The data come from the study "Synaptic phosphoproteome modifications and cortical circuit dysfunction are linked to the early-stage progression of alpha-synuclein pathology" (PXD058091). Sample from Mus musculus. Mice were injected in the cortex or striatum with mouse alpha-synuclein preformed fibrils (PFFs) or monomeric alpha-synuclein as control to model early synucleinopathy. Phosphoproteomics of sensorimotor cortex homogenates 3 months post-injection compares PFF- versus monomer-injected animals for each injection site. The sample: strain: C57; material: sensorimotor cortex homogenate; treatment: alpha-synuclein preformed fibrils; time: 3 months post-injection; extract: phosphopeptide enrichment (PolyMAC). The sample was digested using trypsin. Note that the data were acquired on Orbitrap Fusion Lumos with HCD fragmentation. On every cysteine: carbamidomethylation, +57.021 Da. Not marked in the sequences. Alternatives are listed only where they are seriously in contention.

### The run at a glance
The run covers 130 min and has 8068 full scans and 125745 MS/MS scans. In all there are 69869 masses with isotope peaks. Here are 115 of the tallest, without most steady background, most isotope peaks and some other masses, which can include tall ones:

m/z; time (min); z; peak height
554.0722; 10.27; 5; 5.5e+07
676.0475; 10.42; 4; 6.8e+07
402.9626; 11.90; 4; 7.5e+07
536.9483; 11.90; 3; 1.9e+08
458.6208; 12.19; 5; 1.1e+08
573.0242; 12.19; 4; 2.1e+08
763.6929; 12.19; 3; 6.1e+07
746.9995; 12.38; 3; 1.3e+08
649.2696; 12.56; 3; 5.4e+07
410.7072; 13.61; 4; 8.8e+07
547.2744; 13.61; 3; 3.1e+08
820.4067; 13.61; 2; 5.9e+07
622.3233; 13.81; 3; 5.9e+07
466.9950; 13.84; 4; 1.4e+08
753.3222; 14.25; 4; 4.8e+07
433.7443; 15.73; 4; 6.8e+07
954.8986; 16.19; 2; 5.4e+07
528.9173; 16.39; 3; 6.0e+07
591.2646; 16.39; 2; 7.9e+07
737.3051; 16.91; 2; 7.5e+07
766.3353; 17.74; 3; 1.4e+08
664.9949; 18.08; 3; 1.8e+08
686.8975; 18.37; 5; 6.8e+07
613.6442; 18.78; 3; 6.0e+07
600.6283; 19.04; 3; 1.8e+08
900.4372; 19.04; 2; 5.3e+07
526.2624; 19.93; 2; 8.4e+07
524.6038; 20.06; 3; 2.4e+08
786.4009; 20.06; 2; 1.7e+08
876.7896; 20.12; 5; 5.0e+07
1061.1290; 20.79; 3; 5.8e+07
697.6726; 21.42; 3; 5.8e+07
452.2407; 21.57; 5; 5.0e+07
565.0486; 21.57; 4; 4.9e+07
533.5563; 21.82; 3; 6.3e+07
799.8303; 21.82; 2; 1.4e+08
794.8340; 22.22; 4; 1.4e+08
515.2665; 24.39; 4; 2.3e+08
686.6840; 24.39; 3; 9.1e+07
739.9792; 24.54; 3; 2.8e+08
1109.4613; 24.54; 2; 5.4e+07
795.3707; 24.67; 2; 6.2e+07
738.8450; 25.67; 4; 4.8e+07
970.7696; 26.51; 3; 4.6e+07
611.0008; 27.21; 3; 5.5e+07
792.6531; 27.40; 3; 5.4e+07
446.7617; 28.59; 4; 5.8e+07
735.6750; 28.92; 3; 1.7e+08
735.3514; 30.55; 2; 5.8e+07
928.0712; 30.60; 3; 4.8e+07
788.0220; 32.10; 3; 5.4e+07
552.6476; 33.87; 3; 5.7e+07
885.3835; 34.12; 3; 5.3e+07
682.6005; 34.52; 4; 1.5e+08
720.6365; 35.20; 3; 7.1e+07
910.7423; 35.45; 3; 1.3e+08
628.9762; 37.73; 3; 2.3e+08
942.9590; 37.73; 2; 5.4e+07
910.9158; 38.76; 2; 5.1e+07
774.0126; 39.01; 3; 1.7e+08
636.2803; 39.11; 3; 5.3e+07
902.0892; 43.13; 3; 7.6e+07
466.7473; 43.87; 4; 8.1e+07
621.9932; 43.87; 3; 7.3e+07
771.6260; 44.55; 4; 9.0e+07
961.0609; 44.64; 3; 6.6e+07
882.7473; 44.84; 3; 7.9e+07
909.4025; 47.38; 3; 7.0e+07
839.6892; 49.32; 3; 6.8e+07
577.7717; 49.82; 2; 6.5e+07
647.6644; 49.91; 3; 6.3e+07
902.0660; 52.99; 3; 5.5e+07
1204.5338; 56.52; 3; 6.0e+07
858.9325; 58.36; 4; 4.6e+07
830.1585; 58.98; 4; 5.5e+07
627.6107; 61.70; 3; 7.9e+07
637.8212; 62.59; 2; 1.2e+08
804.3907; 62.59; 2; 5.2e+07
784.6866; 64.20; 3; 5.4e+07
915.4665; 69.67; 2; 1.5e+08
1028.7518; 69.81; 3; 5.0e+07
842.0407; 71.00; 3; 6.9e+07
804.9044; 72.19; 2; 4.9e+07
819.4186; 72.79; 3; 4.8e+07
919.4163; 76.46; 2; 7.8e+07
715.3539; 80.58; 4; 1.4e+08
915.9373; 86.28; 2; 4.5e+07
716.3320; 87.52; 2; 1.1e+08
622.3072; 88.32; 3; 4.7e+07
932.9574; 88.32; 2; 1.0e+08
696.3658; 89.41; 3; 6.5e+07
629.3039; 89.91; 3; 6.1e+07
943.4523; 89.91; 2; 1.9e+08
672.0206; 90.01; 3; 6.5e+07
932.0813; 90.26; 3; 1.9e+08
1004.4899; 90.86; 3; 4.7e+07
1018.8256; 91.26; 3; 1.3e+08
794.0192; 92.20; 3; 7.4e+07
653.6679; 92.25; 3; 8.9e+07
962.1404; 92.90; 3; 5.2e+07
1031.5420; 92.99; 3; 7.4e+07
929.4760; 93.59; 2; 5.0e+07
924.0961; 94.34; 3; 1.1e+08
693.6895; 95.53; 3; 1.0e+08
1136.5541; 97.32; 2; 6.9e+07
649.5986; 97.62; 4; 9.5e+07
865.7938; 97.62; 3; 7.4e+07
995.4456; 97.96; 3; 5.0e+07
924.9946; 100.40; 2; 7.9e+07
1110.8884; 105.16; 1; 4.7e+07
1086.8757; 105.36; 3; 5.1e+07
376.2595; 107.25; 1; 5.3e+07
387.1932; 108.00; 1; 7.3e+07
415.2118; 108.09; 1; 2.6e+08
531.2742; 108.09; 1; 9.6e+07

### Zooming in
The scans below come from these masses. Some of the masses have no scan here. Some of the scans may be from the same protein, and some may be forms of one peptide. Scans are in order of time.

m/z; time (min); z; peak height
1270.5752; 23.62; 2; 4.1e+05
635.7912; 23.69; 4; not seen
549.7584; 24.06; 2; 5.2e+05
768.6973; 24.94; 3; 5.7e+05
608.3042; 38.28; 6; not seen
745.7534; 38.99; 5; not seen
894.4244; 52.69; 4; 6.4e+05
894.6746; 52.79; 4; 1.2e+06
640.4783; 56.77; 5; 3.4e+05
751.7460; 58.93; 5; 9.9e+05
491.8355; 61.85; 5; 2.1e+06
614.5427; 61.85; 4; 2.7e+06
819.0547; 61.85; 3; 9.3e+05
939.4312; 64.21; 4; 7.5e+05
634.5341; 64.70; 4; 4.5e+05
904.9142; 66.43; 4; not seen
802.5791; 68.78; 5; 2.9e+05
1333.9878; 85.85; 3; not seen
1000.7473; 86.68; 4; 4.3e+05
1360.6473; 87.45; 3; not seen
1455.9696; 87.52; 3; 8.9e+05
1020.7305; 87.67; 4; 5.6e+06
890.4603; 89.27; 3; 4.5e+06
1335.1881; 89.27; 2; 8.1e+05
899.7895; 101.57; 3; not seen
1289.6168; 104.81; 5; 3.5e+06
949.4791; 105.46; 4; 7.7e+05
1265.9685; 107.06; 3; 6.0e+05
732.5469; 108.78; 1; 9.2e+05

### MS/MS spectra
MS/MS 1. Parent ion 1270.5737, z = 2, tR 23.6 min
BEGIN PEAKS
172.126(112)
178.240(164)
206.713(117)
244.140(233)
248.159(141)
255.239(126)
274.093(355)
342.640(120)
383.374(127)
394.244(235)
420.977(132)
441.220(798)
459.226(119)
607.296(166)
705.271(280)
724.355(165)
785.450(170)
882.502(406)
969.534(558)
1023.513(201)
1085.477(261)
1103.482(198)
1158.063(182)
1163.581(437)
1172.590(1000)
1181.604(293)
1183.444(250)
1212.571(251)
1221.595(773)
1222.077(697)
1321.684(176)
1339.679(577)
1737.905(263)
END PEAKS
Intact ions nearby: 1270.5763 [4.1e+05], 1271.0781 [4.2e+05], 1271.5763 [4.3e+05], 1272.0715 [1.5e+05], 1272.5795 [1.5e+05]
Peak identities: b4-H3PO4 (441.22), precursor-H3PO4^2+ (1221.60), y13 (1339.68), y9 (969.53), y8 (882.50), b6-H3PO4 (705.27), y17 (1737.91), b10-H2O (1183.44), internal PPAK (394.24), b2 (244.14), b10-H3PO4 (1103.48), y13-H2O (1321.68), y7 (785.45)
Peptide: RSS[Phospho]QPS[Phospho]PTTVPASDSPPAKQDVK
Estimated probability: 0.55
Close rivals: RS[Phospho]SQPS[Phospho]PTTVPASDSPPAKQDVK (prob. 0.30)
Positional isomers that this scan does not fully resolve.
From: MAP7 domain-containing protein 1 (Map7d1, A2AJI0)

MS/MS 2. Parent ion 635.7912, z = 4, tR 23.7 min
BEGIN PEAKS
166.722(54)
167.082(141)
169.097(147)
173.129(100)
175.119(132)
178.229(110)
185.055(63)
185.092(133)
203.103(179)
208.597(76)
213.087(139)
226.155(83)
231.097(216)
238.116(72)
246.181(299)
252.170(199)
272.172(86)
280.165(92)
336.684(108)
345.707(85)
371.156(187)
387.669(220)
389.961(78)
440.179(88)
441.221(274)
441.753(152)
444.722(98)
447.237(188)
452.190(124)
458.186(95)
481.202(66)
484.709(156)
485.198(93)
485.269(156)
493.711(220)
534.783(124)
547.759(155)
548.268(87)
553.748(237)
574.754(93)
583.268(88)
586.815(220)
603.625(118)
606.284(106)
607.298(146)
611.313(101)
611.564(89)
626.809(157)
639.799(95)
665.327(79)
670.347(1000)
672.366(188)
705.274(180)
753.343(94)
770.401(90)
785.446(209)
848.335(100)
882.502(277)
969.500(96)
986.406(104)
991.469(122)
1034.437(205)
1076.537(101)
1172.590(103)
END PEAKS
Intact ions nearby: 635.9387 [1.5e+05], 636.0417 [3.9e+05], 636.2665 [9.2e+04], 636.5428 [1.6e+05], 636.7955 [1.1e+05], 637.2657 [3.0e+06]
Peak identities: y13^2+ (670.35), y2 (246.18), y8 (882.50), b4-H3PO4 (441.22), y7 (785.45), y13^3+ (447.24), internal PASD (371.16), b6-H3PO4 (705.27), y9^2+ (485.27), y8^2+ (441.75), b8-H3PO4^2+ (452.19), internal PASDS (458.19), y15^2+ (770.40)
Peptide: RSS[Phospho]QPS[Phospho]PTTVPASDSPPAKQDVK
Estimated probability: 0.45
Close rivals: RS[Phospho]SQPS[Phospho]PTTVPASDSPPAKQDVK (prob. 0.40)
Positional isomers that this scan does not fully resolve.
From: MAP7 domain-containing protein 1 (Map7d1, A2AJI0)

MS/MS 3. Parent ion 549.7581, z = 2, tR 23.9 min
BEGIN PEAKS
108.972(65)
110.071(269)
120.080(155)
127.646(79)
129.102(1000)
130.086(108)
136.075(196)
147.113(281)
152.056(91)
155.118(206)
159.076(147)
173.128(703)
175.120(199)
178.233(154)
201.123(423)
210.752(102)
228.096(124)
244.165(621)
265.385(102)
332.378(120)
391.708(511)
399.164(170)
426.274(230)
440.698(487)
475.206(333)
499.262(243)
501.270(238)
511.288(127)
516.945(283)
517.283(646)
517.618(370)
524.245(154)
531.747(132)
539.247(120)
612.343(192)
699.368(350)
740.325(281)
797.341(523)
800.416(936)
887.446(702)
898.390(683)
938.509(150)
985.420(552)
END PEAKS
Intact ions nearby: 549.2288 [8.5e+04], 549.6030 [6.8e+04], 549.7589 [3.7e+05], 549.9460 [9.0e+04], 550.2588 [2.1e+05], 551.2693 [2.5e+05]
Peak identities: y1-H2O (129.10), y8-H3PO4 (800.42), a2 (173.13), y9-H3PO4 (887.45), y8 (898.39), y2 (244.17), y9 (985.42), y7 (797.34), y8-H2O^2+ (440.70), b2 (201.12), y7-H3PO4 (699.37), y6 (740.33), y1 (147.11), y4-H3PO4 (426.27), y4 (524.25), internal TG (159.08), y1-NH3 (130.09)
Peptide: LSTGSELS[Phospho]PK
Estimated probability: 0.99
Close rivals: -
From: MAP7 domain-containing protein 1 (Map7d1, A2AJI0)

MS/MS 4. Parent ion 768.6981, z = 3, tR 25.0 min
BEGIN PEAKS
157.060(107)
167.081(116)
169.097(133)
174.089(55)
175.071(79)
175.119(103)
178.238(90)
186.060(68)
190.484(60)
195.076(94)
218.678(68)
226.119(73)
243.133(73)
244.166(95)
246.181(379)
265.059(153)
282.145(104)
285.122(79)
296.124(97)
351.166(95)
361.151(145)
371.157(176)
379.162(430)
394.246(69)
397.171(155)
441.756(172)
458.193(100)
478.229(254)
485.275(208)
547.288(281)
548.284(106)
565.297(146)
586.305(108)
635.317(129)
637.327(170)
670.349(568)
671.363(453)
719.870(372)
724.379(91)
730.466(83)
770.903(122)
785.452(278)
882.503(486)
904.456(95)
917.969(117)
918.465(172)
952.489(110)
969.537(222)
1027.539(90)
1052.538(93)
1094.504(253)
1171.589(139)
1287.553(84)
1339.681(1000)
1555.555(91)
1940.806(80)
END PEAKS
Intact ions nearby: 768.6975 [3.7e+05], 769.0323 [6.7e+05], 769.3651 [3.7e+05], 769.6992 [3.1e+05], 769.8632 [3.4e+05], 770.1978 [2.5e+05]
Peak identities: y13 (1339.68), y13^2+ (670.35), y8 (882.50), y6-NH3 (671.36), y2 (246.18), y14^2+ (719.87), y7 (785.45), y9 (969.54), y9^2+ (485.28), internal PASD (371.16), y8^2+ (441.76), internal PPAKQD (637.33), internal DSPP (397.17), internal PS[Phospho] (265.06), y11 (1171.59), internal PA (169.10), y19-H3PO4^2+ (952.49), y11^2+ (586.31), b2-H2O (157.06), internal SPP (282.15), b2 (175.07), b3-H2O (285.12), internal QP (226.12), internal PPAK (394.25)
Peptide: SSQPS[Phospho]PTTVPASDSPPAKQDVK
Estimated probability: 0.85
Close rivals: -
From: MAP7 domain-containing protein 1 (Map7d1, A2AJI0)

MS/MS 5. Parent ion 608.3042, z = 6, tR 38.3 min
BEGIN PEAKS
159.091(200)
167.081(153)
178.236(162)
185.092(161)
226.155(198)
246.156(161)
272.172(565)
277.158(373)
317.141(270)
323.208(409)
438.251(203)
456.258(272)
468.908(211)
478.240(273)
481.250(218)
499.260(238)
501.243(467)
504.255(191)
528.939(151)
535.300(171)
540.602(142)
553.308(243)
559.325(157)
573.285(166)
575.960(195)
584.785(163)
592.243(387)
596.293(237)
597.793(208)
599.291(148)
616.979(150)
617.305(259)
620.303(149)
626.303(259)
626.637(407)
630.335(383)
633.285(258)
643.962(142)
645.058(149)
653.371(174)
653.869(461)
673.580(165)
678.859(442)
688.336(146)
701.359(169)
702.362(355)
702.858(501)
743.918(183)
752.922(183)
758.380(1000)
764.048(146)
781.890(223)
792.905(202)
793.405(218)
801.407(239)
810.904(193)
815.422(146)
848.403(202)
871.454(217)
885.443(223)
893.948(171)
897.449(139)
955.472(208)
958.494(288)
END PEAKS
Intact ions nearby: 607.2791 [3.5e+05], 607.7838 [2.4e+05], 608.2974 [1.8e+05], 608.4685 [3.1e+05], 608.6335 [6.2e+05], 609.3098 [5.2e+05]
Peak identities: b14-NH3^2+ (758.38), y2 (272.17), internal PPK (323.21), b17^3+ 13C (626.64), y8^2+ (478.24), y5^2+ (317.14), b17^3+ (626.30), y5 (633.29), b15-H2O^2+ (801.41), b5 (499.26), b9 (885.44), b5-H2O (481.25), y15^2+ 13C (793.41), y8 (955.47), y4-H3PO4 (438.25), y15^2+ (792.91), W immonium (159.09), y15-H3PO4^2+ (743.92), y5-H3PO4 (535.30), y15^3+ (528.94), b15^3+ (540.60), b26^3+ (897.45)
Peptide: ARPSSPSTTWHRPASPCPSPGPGHALPPKPPS[Phospho]PR
Estimated probability: 0.70
Close rivals: ARPSSPSTTWHRPAS[Phospho]PCPSPGPGHALPPKPPSPR (prob. 0.15)
Positional isomers that this scan does not fully resolve.
From: MAP7 domain-containing protein 1 (Map7d1, A2AJI0)

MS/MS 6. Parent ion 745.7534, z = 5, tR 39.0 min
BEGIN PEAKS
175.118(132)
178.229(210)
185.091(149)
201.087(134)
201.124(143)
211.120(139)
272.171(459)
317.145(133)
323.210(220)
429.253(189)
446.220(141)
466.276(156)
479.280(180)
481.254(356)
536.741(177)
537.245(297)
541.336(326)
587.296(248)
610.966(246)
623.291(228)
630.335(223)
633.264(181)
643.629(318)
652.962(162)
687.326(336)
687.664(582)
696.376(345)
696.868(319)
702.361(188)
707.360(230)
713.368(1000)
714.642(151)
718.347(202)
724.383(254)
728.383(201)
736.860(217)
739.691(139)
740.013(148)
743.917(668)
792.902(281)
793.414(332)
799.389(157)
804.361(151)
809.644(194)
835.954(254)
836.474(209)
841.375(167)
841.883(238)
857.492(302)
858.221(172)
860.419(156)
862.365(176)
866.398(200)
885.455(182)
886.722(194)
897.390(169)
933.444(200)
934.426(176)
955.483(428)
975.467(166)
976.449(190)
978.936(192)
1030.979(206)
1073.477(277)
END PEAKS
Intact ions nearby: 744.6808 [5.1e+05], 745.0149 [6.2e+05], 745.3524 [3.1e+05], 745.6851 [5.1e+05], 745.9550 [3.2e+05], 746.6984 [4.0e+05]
Peak identities: y15-H3PO4^2+ (743.92), y2 (272.17), y8 (955.48), b5-H3PO4 (481.25), y8-H3PO4 (857.49), y15^2+ (792.90), y17-H3PO4^2+ (835.95), b15-NH3^2+ (841.88), y13-NH3^2+ (707.36), internal PPK (323.21), b17^2+ (978.94), y8-H3PO4^2+ (429.25), y5 (633.26), b15-H2O^2+ (841.38), b17^3+ (652.96), b2-NH3 (211.12), y5^2+ (317.15), y1 (175.12)
Peptide: ARPSS[Phospho]PSTTWHRPASPCPSPGPGHALPPKPPS[Phospho]PR
Estimated probability: 0.35
Close rivals: ARPSSPSTTWHRPAS[Phospho]PCPSPGPGHALPPKPPS[Phospho]PR (prob. 0.10); ARPS[Phospho]SPSTTWHRPASPCPSPGPGHALPPKPPS[Phospho]PR (prob. 0.10)
Positional isomers that this scan does not fully resolve.
From: MAP7 domain-containing protein 1 (Map7d1, A2AJI0), if the peptide is right

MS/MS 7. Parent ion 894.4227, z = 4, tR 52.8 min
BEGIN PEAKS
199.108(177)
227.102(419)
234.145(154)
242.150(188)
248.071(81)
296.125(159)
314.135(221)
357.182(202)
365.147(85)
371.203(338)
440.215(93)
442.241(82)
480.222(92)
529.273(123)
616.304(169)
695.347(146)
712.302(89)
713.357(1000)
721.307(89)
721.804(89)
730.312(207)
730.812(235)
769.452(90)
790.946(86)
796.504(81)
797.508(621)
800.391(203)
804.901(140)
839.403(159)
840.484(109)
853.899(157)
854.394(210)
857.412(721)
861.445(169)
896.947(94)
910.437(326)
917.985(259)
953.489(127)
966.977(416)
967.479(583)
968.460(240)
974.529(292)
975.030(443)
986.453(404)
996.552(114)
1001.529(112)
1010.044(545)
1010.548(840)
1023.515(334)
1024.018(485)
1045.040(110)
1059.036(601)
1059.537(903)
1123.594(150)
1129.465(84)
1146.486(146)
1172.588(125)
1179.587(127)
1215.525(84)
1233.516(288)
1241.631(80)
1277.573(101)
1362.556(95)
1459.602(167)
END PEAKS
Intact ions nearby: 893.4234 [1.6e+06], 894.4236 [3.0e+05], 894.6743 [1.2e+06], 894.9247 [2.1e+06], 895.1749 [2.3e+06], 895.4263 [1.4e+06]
Peak identities: y7 (713.36), y9 (857.41), y10 (986.45), y3 (371.20), y12 (1233.52), y14^2+ 13C (730.81), internal PES (314.14), y14^2+ (730.31), y8 (800.39), y7^2+ (357.18), b2 (242.15), y6 (616.30), y14 (1459.60), y9-H2O (839.40), internal PES-H2O (296.13), y2 (234.15), y7-H2O (695.35), y11 (1146.49), y5 (529.27), y13 (1362.56), b4-H3PO4 (440.22), internal PSSAH (480.22), y14-H2O^2+ 13C (721.80), y14-H2O^2+ (721.31), y11-NH3 (1129.47), y4 (442.24)
Peptide: LQES[Phospho]PKLSQANGTRDIILAPESCEGSPSSAHSK
Estimated probability: 0.80
Close rivals: LQESPKLS[Phospho]QANGTRDIILAPESCEGSPSSAHSK (prob. 0.10)
Positional isomers that this scan does not fully resolve.
From: Lethal(2) giant larvae protein homolog 1 (Llgl1, Q80Y17)

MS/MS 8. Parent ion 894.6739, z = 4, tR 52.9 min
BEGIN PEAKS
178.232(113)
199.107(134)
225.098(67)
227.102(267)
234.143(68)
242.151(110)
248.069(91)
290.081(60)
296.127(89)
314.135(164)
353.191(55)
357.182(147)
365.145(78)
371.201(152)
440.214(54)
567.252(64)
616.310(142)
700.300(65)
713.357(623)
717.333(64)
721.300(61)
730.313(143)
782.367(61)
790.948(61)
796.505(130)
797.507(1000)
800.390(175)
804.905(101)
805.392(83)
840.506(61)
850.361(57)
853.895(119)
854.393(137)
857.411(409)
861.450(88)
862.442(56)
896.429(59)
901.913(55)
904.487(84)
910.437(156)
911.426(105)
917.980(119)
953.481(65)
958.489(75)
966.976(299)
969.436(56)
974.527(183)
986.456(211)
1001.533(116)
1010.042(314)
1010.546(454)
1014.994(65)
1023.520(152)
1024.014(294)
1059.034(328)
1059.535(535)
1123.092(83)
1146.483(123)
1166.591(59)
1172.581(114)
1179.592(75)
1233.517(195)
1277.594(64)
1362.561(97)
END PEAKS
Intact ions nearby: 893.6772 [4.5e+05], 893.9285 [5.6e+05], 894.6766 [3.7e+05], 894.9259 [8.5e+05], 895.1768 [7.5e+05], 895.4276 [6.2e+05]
Peak identities: y7 (713.36), b19^2+ 13C (1059.54), b19-H3PO4^2+ 13C (1010.55), y9 (857.41), b19^2+ (1059.03), b19-H3PO4^2+ (1010.04), b17^2+ (966.98), b18^2+ 13C (1024.01), internal PE (227.10), y10 (986.46), y12 (1233.52), b18-H3PO4^2+ (974.53), y8 (800.39), internal PES (314.14), b16^2+ (910.44), y3 (371.20), b18^2+ (1023.52), y7^2+ (357.18), y14^2+ (730.31), y6 (616.31), b15^2+ 13C (854.39), internal PE-CO (199.11), y11 (1146.48), b15^2+ (853.90), b17-H3PO4^2+ (917.98), b2 (242.15), b15-H3PO4^2+ (804.91), y13 (1362.56), internal SC (248.07), internal PES-H2O (296.13), b16-H3PO4^2+ (861.45), y23^3+ (805.39), b21-H3PO4^2+ (1123.09), b11-H3PO4 (1179.59), y2 (234.14), internal HS (225.10), b18-NH3^2+ (1014.99), b11 (1277.59), internal PSSAHS (567.25), y14-H2O^2+ (721.30), internal CE (290.08), y10-NH3 (969.44), b16-NH3^2+ (901.91), y3-H2O (353.19), b4-H3PO4 (440.21)
Peptide: LQES[Phospho]PKLSQAN[Deamidated]GTRDIILAPESCEGSPSSAHSK
Estimated probability: 0.85
Close rivals: -
From: Lethal(2) giant larvae protein homolog 1 (Llgl1, Q80Y17)

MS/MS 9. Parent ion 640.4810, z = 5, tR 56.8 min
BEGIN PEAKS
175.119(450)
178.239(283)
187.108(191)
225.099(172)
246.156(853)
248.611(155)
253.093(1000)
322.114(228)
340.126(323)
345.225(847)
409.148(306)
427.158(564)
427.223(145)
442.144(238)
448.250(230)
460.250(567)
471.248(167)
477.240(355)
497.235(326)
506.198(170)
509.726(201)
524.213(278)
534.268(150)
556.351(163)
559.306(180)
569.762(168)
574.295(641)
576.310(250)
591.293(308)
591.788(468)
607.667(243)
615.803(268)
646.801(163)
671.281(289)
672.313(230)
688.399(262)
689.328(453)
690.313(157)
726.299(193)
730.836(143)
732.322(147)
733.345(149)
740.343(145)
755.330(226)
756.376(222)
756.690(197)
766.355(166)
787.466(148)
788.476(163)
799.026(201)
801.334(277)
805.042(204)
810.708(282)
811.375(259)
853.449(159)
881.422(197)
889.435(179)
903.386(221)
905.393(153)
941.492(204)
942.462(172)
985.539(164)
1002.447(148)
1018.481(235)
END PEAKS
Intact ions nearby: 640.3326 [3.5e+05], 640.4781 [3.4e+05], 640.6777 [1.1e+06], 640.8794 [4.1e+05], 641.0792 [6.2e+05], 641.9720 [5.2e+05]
Peak identities: b2 (253.09), y2 (246.16), y3 (345.23), y5 (574.30), y4 (460.25), b4 (427.16), y6 (689.33), y1 (175.12), b3 (340.13), b4-H2O (409.15), b6 (671.28), b5 (524.21), b15-H3PO4^2+ (811.38), y9 (1018.48), b3-H2O (322.11), y16^2+ (881.42), y8 (889.44), a2 (225.10), b5-H2O (506.20), y10-NH3^2+ (569.76), y11^2+ (646.80), y13-H2O^2+ (730.84)
Peptide: DHSSPFYS[Phospho]PSHNGLLADHHESLDNDVAR via the M+1 peak
Estimated probability: 0.90
Close rivals: DHSSPFYSPS[Phospho]HNGLLADHHESLDNDVAR via the M+1 peak (prob. 0.05)
Positional isomers that this scan does not fully resolve.
From: PALM2-AKAP2 fusion protein (Pakap, O54931)

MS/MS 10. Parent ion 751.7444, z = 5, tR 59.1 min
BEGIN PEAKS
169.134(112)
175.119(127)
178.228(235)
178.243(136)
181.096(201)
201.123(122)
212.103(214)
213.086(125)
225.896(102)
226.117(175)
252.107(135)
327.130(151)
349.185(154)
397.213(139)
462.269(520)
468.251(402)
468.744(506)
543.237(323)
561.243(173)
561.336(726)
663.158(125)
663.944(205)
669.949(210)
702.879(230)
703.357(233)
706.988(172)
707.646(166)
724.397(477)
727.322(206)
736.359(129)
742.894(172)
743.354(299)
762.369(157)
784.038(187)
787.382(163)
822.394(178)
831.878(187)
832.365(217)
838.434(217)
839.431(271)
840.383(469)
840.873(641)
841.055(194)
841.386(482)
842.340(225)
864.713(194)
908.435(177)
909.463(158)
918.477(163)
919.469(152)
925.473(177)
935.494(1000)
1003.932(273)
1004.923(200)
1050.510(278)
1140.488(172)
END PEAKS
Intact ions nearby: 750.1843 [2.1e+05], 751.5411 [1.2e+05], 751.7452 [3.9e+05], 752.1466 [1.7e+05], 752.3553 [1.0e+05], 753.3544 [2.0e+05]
Peak identities: y8 (935.49), y5 (561.34), b15^2+ (840.87), y4 (462.27), y6 (724.40), y8^2+ (468.25), b5 (543.24), y9 (1050.51), b18^2+ (1003.93), b8 (842.34), b15-NH3^2+ (832.37), y7 (838.43), internal PN (212.10), b7 (727.32), b24^3+ (864.71), internal QP (226.12), y8-NH3 (918.48), y3 (349.19), internal PDN (327.13), b3 (252.11), y1 (175.12), internal N[Deamidated]P (213.09), internal LS (201.12)
Peptide: HGGYQPSDEHKTDLN[Deamidated]PDNLQGGDDLDPNYVLSSR
Estimated probability: 0.40
Close rivals: HGGYQPSDEHKTDLNPDN[Deamidated]LQGGDDLDPNYVLSSR (prob. 0.35); HGGYQPSDEHKTDLNPDNLQGGDDLDPNYVLSSR via the M+1 peak (prob. 0.05)
From: Creatine kinase B-type (Ckb, Q04447), if the peptide is right

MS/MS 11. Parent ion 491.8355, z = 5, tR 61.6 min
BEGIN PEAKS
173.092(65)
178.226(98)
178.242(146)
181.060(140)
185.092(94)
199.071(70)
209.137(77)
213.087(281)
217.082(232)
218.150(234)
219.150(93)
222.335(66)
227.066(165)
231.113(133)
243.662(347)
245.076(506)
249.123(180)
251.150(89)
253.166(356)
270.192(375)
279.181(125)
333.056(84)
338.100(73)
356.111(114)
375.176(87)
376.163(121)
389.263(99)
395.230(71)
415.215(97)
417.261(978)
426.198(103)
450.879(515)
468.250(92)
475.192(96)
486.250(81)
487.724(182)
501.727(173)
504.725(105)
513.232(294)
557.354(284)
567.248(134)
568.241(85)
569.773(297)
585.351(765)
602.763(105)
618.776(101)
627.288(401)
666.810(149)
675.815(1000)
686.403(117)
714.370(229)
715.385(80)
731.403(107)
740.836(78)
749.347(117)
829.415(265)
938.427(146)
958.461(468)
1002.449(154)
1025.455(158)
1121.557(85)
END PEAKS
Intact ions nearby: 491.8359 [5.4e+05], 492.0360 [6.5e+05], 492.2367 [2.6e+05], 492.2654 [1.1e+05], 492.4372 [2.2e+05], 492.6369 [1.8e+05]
Peak identities: y12^2+ (675.82), b3 (417.26), b5 (585.35), y12^3+ (450.88), internal ED (245.08), b8 (958.46), y11^2+ (627.29), b2 (270.19), b2-NH3 (253.17), y10^2+ (569.77), y9^2+ (513.23), a5 (557.35), internal PD (213.09), b7 (829.42), y2 (218.15), internal ED-CO (217.08), internal ED-H2O (227.07), y9 (1025.46), y12-H2O^2+ (666.81), y8 (938.43), y13^2+ (749.35), y7^2+ (426.20), y11-NH3^2+ (618.78), a3 (389.26), b7^2+ (415.22), internal PD-CO (185.09), y4 (486.25), y13-NH3^2+ (740.84), b3^2+ (209.14)
Peptide: LRFPAEDEFPDLSSHNNHMAK
Estimated probability: 0.99
Close rivals: -
From: Creatine kinase B-type (Ckb, Q04447)

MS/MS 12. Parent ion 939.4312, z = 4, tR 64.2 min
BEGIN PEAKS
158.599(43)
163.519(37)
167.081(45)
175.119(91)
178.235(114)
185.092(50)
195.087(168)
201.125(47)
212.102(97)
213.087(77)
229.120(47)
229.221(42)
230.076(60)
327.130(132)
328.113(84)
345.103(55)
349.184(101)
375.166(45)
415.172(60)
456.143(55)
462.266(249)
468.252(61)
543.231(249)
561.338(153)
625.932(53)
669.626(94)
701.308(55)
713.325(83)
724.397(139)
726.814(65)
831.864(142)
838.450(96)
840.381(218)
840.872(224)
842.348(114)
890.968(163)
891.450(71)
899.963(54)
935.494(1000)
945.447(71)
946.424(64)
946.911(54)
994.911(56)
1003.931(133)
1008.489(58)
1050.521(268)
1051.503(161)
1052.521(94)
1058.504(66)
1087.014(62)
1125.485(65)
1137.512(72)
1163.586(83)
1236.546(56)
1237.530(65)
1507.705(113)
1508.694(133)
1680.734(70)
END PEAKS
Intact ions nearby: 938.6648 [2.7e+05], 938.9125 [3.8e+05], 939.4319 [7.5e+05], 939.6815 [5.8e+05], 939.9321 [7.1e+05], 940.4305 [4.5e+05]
Peak identities: y8 (935.49), y9 (1050.52), b5 (543.23), y4 (462.27), b15^2+ (840.87), b2 (195.09), y5 (561.34), b15-H2O^2+ (831.86), y6 (724.40), b18^2+ (1003.93), internal PDN (327.13), b8 (842.35), y14 (1507.71), y3 (349.18), internal PN (212.10), y7 (838.45), b18^3+ (669.63), y1 (175.12), internal N[Deamidated]PD (328.11), internal N[Deamidated]P (213.09), b15 (1680.73), b13^2+ (726.81), y8^2+ (468.25), b4 (415.17), internal DN (230.08), b11 (1236.55), b18-H2O^2+ (994.91), internal GGDD (345.10), b17^2+ (946.91), internal PS (185.09), internal LS (201.13), internal DL (229.12), internal PS-H2O (167.08), internal PNY (375.17)
Peptide: HGGYQPSDEHKTDLN[Deamidated]PDNLQGGDDLDPNYVLSSR
Estimated probability: 0.80
Close rivals: HGGYQPSDEHKTDLNPDN[Deamidated]LQGGDDLDPNYVLSSR (prob. 0.10); HGGYQPSDEHKTDLNPDNLQGGDDLDPNYVLSSR via the M+1 peak (prob. 0.05)
From: Creatine kinase B-type (Ckb, Q04447)

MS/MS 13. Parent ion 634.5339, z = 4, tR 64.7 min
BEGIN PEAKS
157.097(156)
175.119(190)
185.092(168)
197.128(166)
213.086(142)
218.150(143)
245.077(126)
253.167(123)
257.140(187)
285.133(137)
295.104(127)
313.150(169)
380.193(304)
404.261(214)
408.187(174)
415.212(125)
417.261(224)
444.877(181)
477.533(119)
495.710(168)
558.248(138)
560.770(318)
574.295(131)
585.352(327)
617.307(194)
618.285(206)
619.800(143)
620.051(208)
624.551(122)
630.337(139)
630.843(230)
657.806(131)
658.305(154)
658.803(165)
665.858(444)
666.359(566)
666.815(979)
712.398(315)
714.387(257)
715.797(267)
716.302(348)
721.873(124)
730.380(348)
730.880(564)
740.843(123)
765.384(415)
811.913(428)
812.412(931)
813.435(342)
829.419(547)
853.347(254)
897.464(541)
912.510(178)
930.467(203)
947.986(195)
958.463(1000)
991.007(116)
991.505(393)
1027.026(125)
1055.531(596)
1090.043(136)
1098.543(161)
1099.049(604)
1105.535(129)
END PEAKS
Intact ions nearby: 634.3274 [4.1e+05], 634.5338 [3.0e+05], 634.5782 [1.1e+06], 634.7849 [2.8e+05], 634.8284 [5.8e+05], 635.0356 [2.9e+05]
Compared with scan 11, the neutral mass is about 79.97 Da heavier. The peaks in common include that scan's b3, b5, b7, b7^2+, b8 and y2. Shifted by that mass, divided by the ion's charge: that scan's y12^2+ to 715.80, y12^3+ to 477.53.
Peak identities: b8 (958.46), y12-H3PO4^2+ (666.82), b7 (829.42), y12^2+ 13C (716.30), b5 (585.35), y10-H3PO4^2+ (560.77), y12^2+ (715.80), b6 (714.39), b3 (417.26), y11-H3PO4^2+ (618.29), a8 (930.47), y2 (218.15), b9 (1105.54), b7^2+ (415.21), b2-NH3 (253.17), y12^3+ (477.53)
Peptide: LRFPAEDEFPDLS[Phospho]SHNNHMAK
Estimated probability: 0.60
Close rivals: LRFPAEDEFPDLSS[Phospho]HNNHMAK (prob. 0.30)
Positional isomers that this scan does not fully resolve.
From: Creatine kinase B-type (Ckb, Q04447)

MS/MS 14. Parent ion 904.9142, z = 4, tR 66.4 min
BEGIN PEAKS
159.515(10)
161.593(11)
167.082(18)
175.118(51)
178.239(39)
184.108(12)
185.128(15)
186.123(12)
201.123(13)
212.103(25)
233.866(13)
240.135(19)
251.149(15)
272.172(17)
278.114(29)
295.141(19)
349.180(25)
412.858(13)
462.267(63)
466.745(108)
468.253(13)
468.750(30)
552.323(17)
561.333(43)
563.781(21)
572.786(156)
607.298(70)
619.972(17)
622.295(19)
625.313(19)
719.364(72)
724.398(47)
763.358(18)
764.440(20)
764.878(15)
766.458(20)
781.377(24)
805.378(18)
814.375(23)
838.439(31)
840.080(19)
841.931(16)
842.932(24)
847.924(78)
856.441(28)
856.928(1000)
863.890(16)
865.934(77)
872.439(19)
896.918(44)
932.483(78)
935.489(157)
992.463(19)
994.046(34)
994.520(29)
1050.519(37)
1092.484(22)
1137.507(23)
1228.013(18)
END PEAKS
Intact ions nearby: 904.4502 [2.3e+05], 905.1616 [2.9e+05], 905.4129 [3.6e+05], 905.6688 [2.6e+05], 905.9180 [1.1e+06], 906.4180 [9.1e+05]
Peak identities: y8 (935.49), y4 (462.27), y1 (175.12), y6 (724.40), y5 (561.33), y9 (1050.52), y7 (838.44), b3 (278.11), y3 (349.18), y8^2+ (468.25)
Peptide: GGYQPSDEHKTDLNPDNLQGGDDLDPNYVLSSR
Estimated probability: 0.90
Close rivals: -
From: Creatine kinase B-type (Ckb, Q04447)

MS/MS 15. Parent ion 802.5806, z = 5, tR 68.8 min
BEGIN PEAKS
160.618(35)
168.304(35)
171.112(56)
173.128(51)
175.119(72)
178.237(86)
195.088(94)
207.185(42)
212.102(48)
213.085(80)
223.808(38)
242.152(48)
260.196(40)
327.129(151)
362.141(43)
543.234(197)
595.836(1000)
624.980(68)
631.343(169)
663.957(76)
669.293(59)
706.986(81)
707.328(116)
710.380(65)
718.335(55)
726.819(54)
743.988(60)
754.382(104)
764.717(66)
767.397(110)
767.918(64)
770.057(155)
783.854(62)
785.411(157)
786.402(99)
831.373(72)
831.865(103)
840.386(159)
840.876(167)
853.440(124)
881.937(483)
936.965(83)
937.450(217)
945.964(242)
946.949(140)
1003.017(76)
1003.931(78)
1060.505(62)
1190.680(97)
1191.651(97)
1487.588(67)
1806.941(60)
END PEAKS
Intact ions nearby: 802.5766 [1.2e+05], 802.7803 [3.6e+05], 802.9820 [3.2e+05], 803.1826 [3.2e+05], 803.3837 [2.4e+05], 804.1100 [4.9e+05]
Peak identities: y10^2+ (595.84), y16^2+ (881.94), y17^2+ (945.96), y17-NH3^2+ (937.45), b5 (543.23), b15^2+ (840.39), internal NPD (327.13), y15^2+ (853.44), y13^2+ (767.40), b15-NH3^2+ (831.87), y10 (1190.68), b2 (195.09), y17-H2O^2+ (936.97), b19^3+ (706.99), internal PD (213.09), b15-H2O^2+ (831.37), y1 (175.12), b12^2+ (669.29), b13^2+ (726.82), internal NP (212.10), internal LQ (242.15)
Peptide: HGGYQPSDEHKTDLNPDNLQGGDDLDPNYVLSSRVR
Estimated probability: 0.90
Close rivals: -
From: Creatine kinase B-type (Ckb, Q04447)

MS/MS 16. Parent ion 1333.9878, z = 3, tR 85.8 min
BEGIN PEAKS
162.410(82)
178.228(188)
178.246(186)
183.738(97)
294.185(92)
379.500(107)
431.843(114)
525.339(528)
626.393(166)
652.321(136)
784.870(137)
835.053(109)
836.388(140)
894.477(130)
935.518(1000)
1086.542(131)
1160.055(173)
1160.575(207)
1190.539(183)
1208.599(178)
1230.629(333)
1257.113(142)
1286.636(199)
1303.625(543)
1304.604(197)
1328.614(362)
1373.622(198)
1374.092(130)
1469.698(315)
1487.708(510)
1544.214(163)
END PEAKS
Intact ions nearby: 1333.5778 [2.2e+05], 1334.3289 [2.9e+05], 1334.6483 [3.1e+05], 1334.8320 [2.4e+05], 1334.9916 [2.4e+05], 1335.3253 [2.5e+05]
Peak identities: y9 (935.52), b12 (1303.63), y5 (525.34), b14 (1487.71), y12 (1328.61), y12-H3PO4 (1230.63), b14-H2O (1469.70), y23^2+ (1208.60), y22^2+ (1160.06), y6 (626.39), y24^2+ (1257.11), b12^2+ (652.32)
Peptide: IPQEPRPSPEGDPSPPPPPTPMSALVPDT[Phospho]PPDTPPALK
Estimated probability: 0.60
Close rivals: -
From: MAP7 domain-containing protein 1 (Map7d1, A2AJI0), if the peptide is right

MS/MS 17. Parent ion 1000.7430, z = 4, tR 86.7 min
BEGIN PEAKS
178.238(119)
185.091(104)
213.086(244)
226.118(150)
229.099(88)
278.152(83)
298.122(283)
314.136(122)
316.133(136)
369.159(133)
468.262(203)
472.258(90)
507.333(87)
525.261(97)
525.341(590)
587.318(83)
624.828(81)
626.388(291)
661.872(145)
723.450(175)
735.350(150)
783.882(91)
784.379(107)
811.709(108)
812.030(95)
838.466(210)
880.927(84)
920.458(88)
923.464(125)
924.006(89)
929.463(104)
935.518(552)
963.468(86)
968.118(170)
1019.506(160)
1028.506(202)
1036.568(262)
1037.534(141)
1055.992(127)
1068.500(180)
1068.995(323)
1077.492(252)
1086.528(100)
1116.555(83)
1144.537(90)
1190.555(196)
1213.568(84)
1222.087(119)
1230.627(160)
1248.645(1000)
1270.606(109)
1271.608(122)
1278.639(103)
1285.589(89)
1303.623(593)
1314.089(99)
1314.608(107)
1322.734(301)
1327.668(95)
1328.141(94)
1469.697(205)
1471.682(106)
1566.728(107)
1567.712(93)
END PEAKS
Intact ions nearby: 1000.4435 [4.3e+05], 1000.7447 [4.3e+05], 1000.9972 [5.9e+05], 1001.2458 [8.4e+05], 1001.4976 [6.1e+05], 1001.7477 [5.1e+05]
Peak identities: y12 (1248.65), b12 (1303.62), y5 (525.34), y9 (935.52), b20-NH3^2+ (1069.00), y6 (626.39), internal PMS-H2O (298.12), y10 (1036.57), b20^2+ (1077.49), internal DP (213.09), y8 (838.47), b14-H3PO4 (1469.70), y9^2+ (468.26), b20-H3PO4^2+ (1028.51), b20-H2O^2+ (1068.50), y12-H2O (1230.63), internal PQ (226.12), b14-H3PO4^2+ (735.35), internal PMS (316.13), internal SPE (314.14), b15-H3PO4^2+ 13C (784.38), b18-H3PO4^2+ (929.46), internal PS (185.09), b26-H3PO4^2+ (1327.67), b15-H3PO4^2+ (783.88), internal PM (229.10), b17-H3PO4^2+ (880.93), internal PPPPPT (587.32), y12^2+ (624.83)
Peptide: IPQEPRPSPEGDPS[Phospho]PPPPPTPMSALVPDTPPDTPPALK
Estimated probability: 0.85
Close rivals: -
From: MAP7 domain-containing protein 1 (Map7d1, A2AJI0)

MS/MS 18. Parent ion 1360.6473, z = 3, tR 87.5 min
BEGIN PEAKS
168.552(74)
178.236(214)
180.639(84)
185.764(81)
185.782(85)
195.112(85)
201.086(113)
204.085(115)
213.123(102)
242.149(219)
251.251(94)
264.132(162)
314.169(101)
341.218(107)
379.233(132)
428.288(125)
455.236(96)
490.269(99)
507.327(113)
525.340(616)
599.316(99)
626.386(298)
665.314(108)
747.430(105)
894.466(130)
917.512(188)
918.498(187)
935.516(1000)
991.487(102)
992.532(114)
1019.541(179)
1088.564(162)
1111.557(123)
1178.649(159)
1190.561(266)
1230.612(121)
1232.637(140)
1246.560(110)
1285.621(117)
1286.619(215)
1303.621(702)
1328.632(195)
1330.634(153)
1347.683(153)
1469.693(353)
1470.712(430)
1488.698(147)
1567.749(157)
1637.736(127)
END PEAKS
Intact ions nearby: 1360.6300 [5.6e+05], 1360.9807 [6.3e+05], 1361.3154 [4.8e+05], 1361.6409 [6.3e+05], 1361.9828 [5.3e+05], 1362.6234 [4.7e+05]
Peak identities: y9 (935.52), b12 (1303.62), y5 (525.34), b14-H3PO4 (1469.69), y6 (626.39), b12-NH3 (1286.62), y12 (1328.63), y9-H2O (917.51), y9-NH3 (918.50), internal PPAL (379.23), y4 (428.29), y21^2+ (1111.56), b12-H2O (1285.62), internal PPPPT (490.27), internal PP (195.11)
Peptide: IPQEPRPSPEGDPS[Phospho]PPPPPTPMSALVPDT[Phospho]PPDTPPALK
Estimated probability: 0.35
Close rivals: IPQEPRPSPEGDPS[Phospho]PPPPPT[Phospho]PMSALVPDTPPDTPPALK (prob. 0.05)
Positional isomers that this scan does not fully resolve.
From: MAP7 domain-containing protein 1 (Map7d1, A2AJI0), if the peptide is right

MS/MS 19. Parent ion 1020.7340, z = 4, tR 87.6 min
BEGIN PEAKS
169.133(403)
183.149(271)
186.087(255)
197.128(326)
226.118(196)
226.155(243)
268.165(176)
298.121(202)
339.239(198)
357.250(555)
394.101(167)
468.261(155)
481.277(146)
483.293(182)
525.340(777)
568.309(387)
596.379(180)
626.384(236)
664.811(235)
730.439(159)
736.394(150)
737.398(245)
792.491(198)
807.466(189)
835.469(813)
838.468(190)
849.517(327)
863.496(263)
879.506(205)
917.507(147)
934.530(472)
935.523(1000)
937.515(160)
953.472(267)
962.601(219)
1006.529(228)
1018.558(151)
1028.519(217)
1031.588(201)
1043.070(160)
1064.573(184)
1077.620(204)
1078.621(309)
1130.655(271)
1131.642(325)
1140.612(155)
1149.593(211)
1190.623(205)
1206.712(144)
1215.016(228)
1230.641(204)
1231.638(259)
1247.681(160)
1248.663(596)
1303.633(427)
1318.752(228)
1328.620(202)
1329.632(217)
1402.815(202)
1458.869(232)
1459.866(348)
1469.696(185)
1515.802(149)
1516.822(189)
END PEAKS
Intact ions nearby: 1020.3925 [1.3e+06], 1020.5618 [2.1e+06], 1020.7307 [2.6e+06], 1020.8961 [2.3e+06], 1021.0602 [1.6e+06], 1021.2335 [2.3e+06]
Peak identities: y9 (935.52), y5 (525.34), b12 (1303.63), a2 (183.15), y12-H3PO4 13C (1231.64), y6 (626.38), y12^2+ (664.81), b20-H3PO4^2+ (1028.52), y12 13C (1329.63), y12-H3PO4 (1230.64), y12 (1328.62), y8 (838.47), b14-H3PO4 (1469.70), internal PDT[Phospho] (394.10), y9^2+ (468.26), y10-H3PO4 (1018.56), y9-H2O (917.51)
Peptide: IPQEPRPSPEGDPS[Phospho]PPPPPTPMSALVPDT[Phospho]PPDTPPALK
Estimated probability: 0.40
Close rivals: IPQEPRPSPEGDPSPPPPPT[Phospho]PMSALVPDT[Phospho]PPDTPPALK (prob. 0.10)
Positional isomers that this scan does not fully resolve.
From: MAP7 domain-containing protein 1 (Map7d1, A2AJI0), if the peptide is right

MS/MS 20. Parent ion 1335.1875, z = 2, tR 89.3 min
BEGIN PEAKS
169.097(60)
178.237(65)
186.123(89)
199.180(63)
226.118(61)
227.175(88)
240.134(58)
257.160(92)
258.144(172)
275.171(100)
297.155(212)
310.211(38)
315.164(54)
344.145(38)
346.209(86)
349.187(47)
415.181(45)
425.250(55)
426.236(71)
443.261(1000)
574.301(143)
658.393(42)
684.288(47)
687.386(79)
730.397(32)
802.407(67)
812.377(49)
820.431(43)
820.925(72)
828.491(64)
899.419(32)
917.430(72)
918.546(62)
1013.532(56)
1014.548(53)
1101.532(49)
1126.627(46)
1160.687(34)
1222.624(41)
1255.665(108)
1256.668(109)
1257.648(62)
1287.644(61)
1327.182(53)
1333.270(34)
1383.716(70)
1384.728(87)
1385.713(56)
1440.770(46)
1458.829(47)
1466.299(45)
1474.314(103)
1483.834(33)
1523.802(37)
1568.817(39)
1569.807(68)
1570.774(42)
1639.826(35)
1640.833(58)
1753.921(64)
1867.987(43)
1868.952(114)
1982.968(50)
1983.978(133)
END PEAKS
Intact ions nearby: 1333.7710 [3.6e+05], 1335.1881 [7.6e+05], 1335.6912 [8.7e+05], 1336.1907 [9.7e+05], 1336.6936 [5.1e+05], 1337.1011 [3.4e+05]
Peak identities: y4 (443.26), internal PAQ (297.16), y2-NH3 (258.14), y5 (574.30), b10 13C (1256.67), b10 (1255.67), y2 (275.17), y2-H2O (257.16), b2 (227.18), b11 13C (1384.73), y3 (346.21), y6 (687.39), y8 (917.43), b14^2+ 13C (820.93), y4-NH3 (426.24), b11 (1383.72), b13 13C (1569.81), y7 (802.41), a2 (199.18), internal PA (169.10), b14 13C (1640.83), b8 (1013.53), y4-H2O (425.25), b17 (1982.97), b9 (1126.63), b12 (1440.77), internal AIDD (415.18), b14^2+ (820.43), b16 (1867.99), b13 (1568.82), internal IDD (344.15), b14 (1639.83), y8-H2O (899.42)
Peptide: LLIEMEQRLEQGQAIDDLMPAQK
Estimated probability: 0.99
Close rivals: -
From: Creatine kinase B-type (Ckb, Q04447)

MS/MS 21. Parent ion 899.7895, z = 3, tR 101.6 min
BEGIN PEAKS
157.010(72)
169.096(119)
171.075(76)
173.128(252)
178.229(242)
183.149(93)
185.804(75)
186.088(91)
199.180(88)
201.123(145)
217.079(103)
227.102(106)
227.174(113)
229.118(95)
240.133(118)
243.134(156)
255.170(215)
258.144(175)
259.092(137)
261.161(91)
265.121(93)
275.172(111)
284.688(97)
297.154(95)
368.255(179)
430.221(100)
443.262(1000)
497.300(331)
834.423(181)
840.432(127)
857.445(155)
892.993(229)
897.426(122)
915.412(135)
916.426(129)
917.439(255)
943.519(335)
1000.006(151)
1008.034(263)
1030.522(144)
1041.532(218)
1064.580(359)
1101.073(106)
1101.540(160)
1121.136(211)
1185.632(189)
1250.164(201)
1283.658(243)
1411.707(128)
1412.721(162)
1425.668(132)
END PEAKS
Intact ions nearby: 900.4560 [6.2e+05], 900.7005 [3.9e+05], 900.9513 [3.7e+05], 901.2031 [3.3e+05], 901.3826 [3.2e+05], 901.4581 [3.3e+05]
Against scan 20, this peptide measures about 27.99 Da heavier. The peaks in common include scan 20's y2, y4 and y8. Shifted by that mass, divided by the ion's charge: that scan's b8 to 1041.53, b10 to 1283.66, b11 to 1411.71, b14^2+ to 834.42.
Peak identities: y4 (443.26), b4 (497.30), y8 (917.44), b10 (1283.66), b8 (1041.53), b2 (255.17), b14^2+ (834.42), b3 (368.26), y2-NH3 (258.14), b11 13C (1412.72), y10 (1101.54), y9 (1030.52), b11 (1411.71), a2 (227.17), y2 (275.17), internal PAQ (297.15)
Peptide: [Formyl]-LLIEMEQRLEQGQAIDDLMPAQK
Estimated probability: 0.85
Close rivals: -
From: Creatine kinase B-type (Ckb, Q04447)

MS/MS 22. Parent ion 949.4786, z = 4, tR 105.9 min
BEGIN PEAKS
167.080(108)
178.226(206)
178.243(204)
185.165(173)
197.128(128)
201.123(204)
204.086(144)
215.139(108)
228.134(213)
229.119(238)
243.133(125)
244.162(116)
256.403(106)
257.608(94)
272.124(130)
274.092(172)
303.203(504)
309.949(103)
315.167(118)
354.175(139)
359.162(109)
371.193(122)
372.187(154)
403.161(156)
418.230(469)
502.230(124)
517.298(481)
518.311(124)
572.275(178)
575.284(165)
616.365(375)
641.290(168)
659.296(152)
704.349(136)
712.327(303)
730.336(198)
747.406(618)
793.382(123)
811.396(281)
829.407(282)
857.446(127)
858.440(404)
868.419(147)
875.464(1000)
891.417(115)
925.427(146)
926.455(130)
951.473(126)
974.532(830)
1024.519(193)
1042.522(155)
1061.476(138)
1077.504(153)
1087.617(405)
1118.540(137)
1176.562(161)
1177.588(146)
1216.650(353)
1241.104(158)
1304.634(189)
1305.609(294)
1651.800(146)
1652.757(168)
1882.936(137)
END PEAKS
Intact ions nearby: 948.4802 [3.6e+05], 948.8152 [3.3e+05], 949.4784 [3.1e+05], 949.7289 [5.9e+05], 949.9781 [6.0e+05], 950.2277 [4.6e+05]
Peak identities: y8 (875.46), y9 (974.53), y7 (747.41), y3 (303.20), y5 (517.30), y4 (418.23), y10 (1087.62), y8-NH3 (858.44), y6 (616.37), y11 (1216.65), b9-H2O (712.33), b10 (829.41), b10-H2O (811.40), internal EV (229.12), internal VQ (228.13), internal EV-CO (201.12), b9 (730.34), b13-H2O (1024.52), b8-H2O (641.29), b13 (1042.52), b5 (372.19), b8 (659.30), b11-H2O (868.42), b12-H2O (925.43), b5-H2O (354.18), internal GVD (272.12), y8-H2O (857.45), y26^3+ (951.47), internal EL (243.13), internal VVDG (371.19), internal TGGV (315.17), internal EL-CO (215.14)
Peptide: GTGGVDTAAVGGVFDVSNADRLGFSEVELVQMVVDGVK
Estimated probability: 0.90
Close rivals: -
From: Creatine kinase B-type (Ckb, Q04447)

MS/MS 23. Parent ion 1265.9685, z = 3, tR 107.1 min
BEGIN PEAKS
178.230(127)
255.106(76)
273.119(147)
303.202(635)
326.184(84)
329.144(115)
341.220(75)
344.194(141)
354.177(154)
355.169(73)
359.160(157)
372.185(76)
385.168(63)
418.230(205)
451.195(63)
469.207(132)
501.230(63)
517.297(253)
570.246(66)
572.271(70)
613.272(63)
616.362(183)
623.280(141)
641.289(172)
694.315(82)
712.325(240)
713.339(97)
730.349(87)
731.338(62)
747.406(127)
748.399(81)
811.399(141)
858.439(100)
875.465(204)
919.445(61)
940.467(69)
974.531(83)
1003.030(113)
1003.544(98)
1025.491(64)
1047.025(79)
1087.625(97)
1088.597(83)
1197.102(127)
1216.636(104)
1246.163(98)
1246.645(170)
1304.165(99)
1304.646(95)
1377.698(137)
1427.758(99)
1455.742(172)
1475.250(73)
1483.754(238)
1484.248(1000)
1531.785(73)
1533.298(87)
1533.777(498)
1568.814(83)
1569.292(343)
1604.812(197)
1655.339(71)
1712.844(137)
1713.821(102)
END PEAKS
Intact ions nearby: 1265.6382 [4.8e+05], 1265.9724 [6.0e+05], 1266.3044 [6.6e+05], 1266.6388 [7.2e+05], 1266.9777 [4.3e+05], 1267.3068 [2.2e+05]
Against scan 22, this peptide measures about 1.00 Da heavier. The peaks in common include that scan's y3, y4, y5, y6, y7, y8, y9 and y10.
Peak identities: y28^2+ (1484.25), y3 (303.20), y29^2+ (1533.78), y30^2+ (1569.29), y5 (517.30), b9-H2O (712.33), y4 (418.23), y8 (875.47), y31^2+ (1604.81), y6 (616.36), y27^2+ (1455.74), b8-H2O (641.29), y23^2+ (1246.65), b5-H2O (354.18), b4 (273.12), b10-H2O (811.40), a5 (344.19), y33^2+ (1712.84), y25^2+ (1377.70), b6-H2O (469.21), y22^2+ (1197.10), y7 (747.41), internal GGVD (329.14), y18^2+ (1003.03), y8-NH3 (858.44), y13-NH3 (1427.76), y24^2+ (1304.17), y10 (1087.63), b9 (730.35), y9 (974.53), b5 (372.19), b4-H2O (255.11), internal LVQ (341.22), y28-H2O^2+ (1475.25), y14 (1531.79), y32^2+ (1655.34), b7-H2O (570.25)
Peptide: GTGGVDTAAVGGVFDVSN[Deamidated]ADRLGFSEVELVQMVVDGVK
Estimated probability: 0.80
Close rivals: -
From: Creatine kinase B-type (Ckb, Q04447), if the peptide is right

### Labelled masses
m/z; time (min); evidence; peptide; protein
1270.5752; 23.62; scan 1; RSS[Phospho]QPS[Phospho]PTTVPASDSPPAKQDVK (site uncertain); Map7d1
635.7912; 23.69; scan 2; RSS[Phospho]QPS[Phospho]PTTVPASDSPPAKQDVK (site uncertain); Map7d1
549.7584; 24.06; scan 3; LSTGSELS[Phospho]PK; Map7d1
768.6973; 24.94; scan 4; SSQPS[Phospho]PTTVPASDSPPAKQDVK; Map7d1
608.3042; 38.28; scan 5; ARPSSPSTTWHRPASPCPSPGPGHALPPKPPS[Phospho]PR (site uncertain); Map7d1
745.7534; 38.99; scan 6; ARPSS[Phospho]PSTTWHRPASPCPSPGPGHALPPKPPS[Phospho]PR (only a guess); Map7d1, if the peptide is right
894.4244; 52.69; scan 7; LQES[Phospho]PKLSQANGTRDIILAPESCEGSPSSAHSK (site uncertain); Llgl1
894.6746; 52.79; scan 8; LQES[Phospho]PKLSQAN[Deamidated]GTRDIILAPESCEGSPSSAHSK; Llgl1
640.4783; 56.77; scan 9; DHSSPFYS[Phospho]PSHNGLLADHHESLDNDVAR via the M+1 peak (site uncertain); Pakap
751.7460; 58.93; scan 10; HGGYQPSDEHKTDLN[Deamidated]PDNLQGGDDLDPNYVLSSR (only a guess); Ckb, if the peptide is right
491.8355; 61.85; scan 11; LRFPAEDEFPDLSSHNNHMAK; Ckb
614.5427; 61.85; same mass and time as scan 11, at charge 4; LRFPAEDEFPDLSSHNNHMAK; Ckb
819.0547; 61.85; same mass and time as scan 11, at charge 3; LRFPAEDEFPDLSSHNNHMAK; Ckb
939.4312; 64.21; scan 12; HGGYQPSDEHKTDLN[Deamidated]PDNLQGGDDLDPNYVLSSR (modification uncertain); Ckb
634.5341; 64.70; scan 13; LRFPAEDEFPDLS[Phospho]SHNNHMAK (site uncertain); Ckb
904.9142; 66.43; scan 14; GGYQPSDEHKTDLNPDNLQGGDDLDPNYVLSSR; Ckb
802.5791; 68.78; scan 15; HGGYQPSDEHKTDLNPDNLQGGDDLDPNYVLSSRVR; Ckb
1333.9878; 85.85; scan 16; IPQEPRPSPEGDPSPPPPPTPMSALVPDT[Phospho]PPDTPPALK (uncertain); Map7d1, if the peptide is right
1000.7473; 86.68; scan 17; IPQEPRPSPEGDPS[Phospho]PPPPPTPMSALVPDTPPDTPPALK; Map7d1
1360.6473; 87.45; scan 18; IPQEPRPSPEGDPS[Phospho]PPPPPTPMSALVPDT[Phospho]PPDTPPALK (only a guess); Map7d1, if the peptide is right
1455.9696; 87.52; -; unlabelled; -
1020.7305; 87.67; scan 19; IPQEPRPSPEGDPS[Phospho]PPPPPTPMSALVPDT[Phospho]PPDTPPALK (only a guess); Map7d1, if the peptide is right
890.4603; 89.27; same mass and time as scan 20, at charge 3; LLIEMEQRLEQGQAIDDLMPAQK; Ckb
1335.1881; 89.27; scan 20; LLIEMEQRLEQGQAIDDLMPAQK; Ckb
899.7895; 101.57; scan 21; [Formyl]-LLIEMEQRLEQGQAIDDLMPAQK; Ckb
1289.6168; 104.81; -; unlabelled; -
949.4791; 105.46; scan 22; GTGGVDTAAVGGVFDVSNADRLGFSEVELVQMVVDGVK; Ckb
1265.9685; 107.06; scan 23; GTGGVDTAAVGGVFDVSN[Deamidated]ADRLGFSEVELVQMVVDGVK (uncertain); Ckb, if the peptide is right
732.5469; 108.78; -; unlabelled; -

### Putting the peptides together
- Scans 1, 2, 3, 4, 5 and 17: 5 peptides of MAP7 domain-containing protein 1 (Map7d1, A2AJI0). These scans cover residues 21-58, 113-135, 453-462 and 465-498 of its 846 residues. Scans 6, 16, 18 and 19 may belong here too.
- Scans 11, 12, 13, 14, 15, 20, 21 and 22: 6 peptides of Creatine kinase B-type (Ckb, Q04447). These scans cover residues 12-32, 97-132 and 321-381 of its 381 residues. Scans 10 and 23 may belong here too.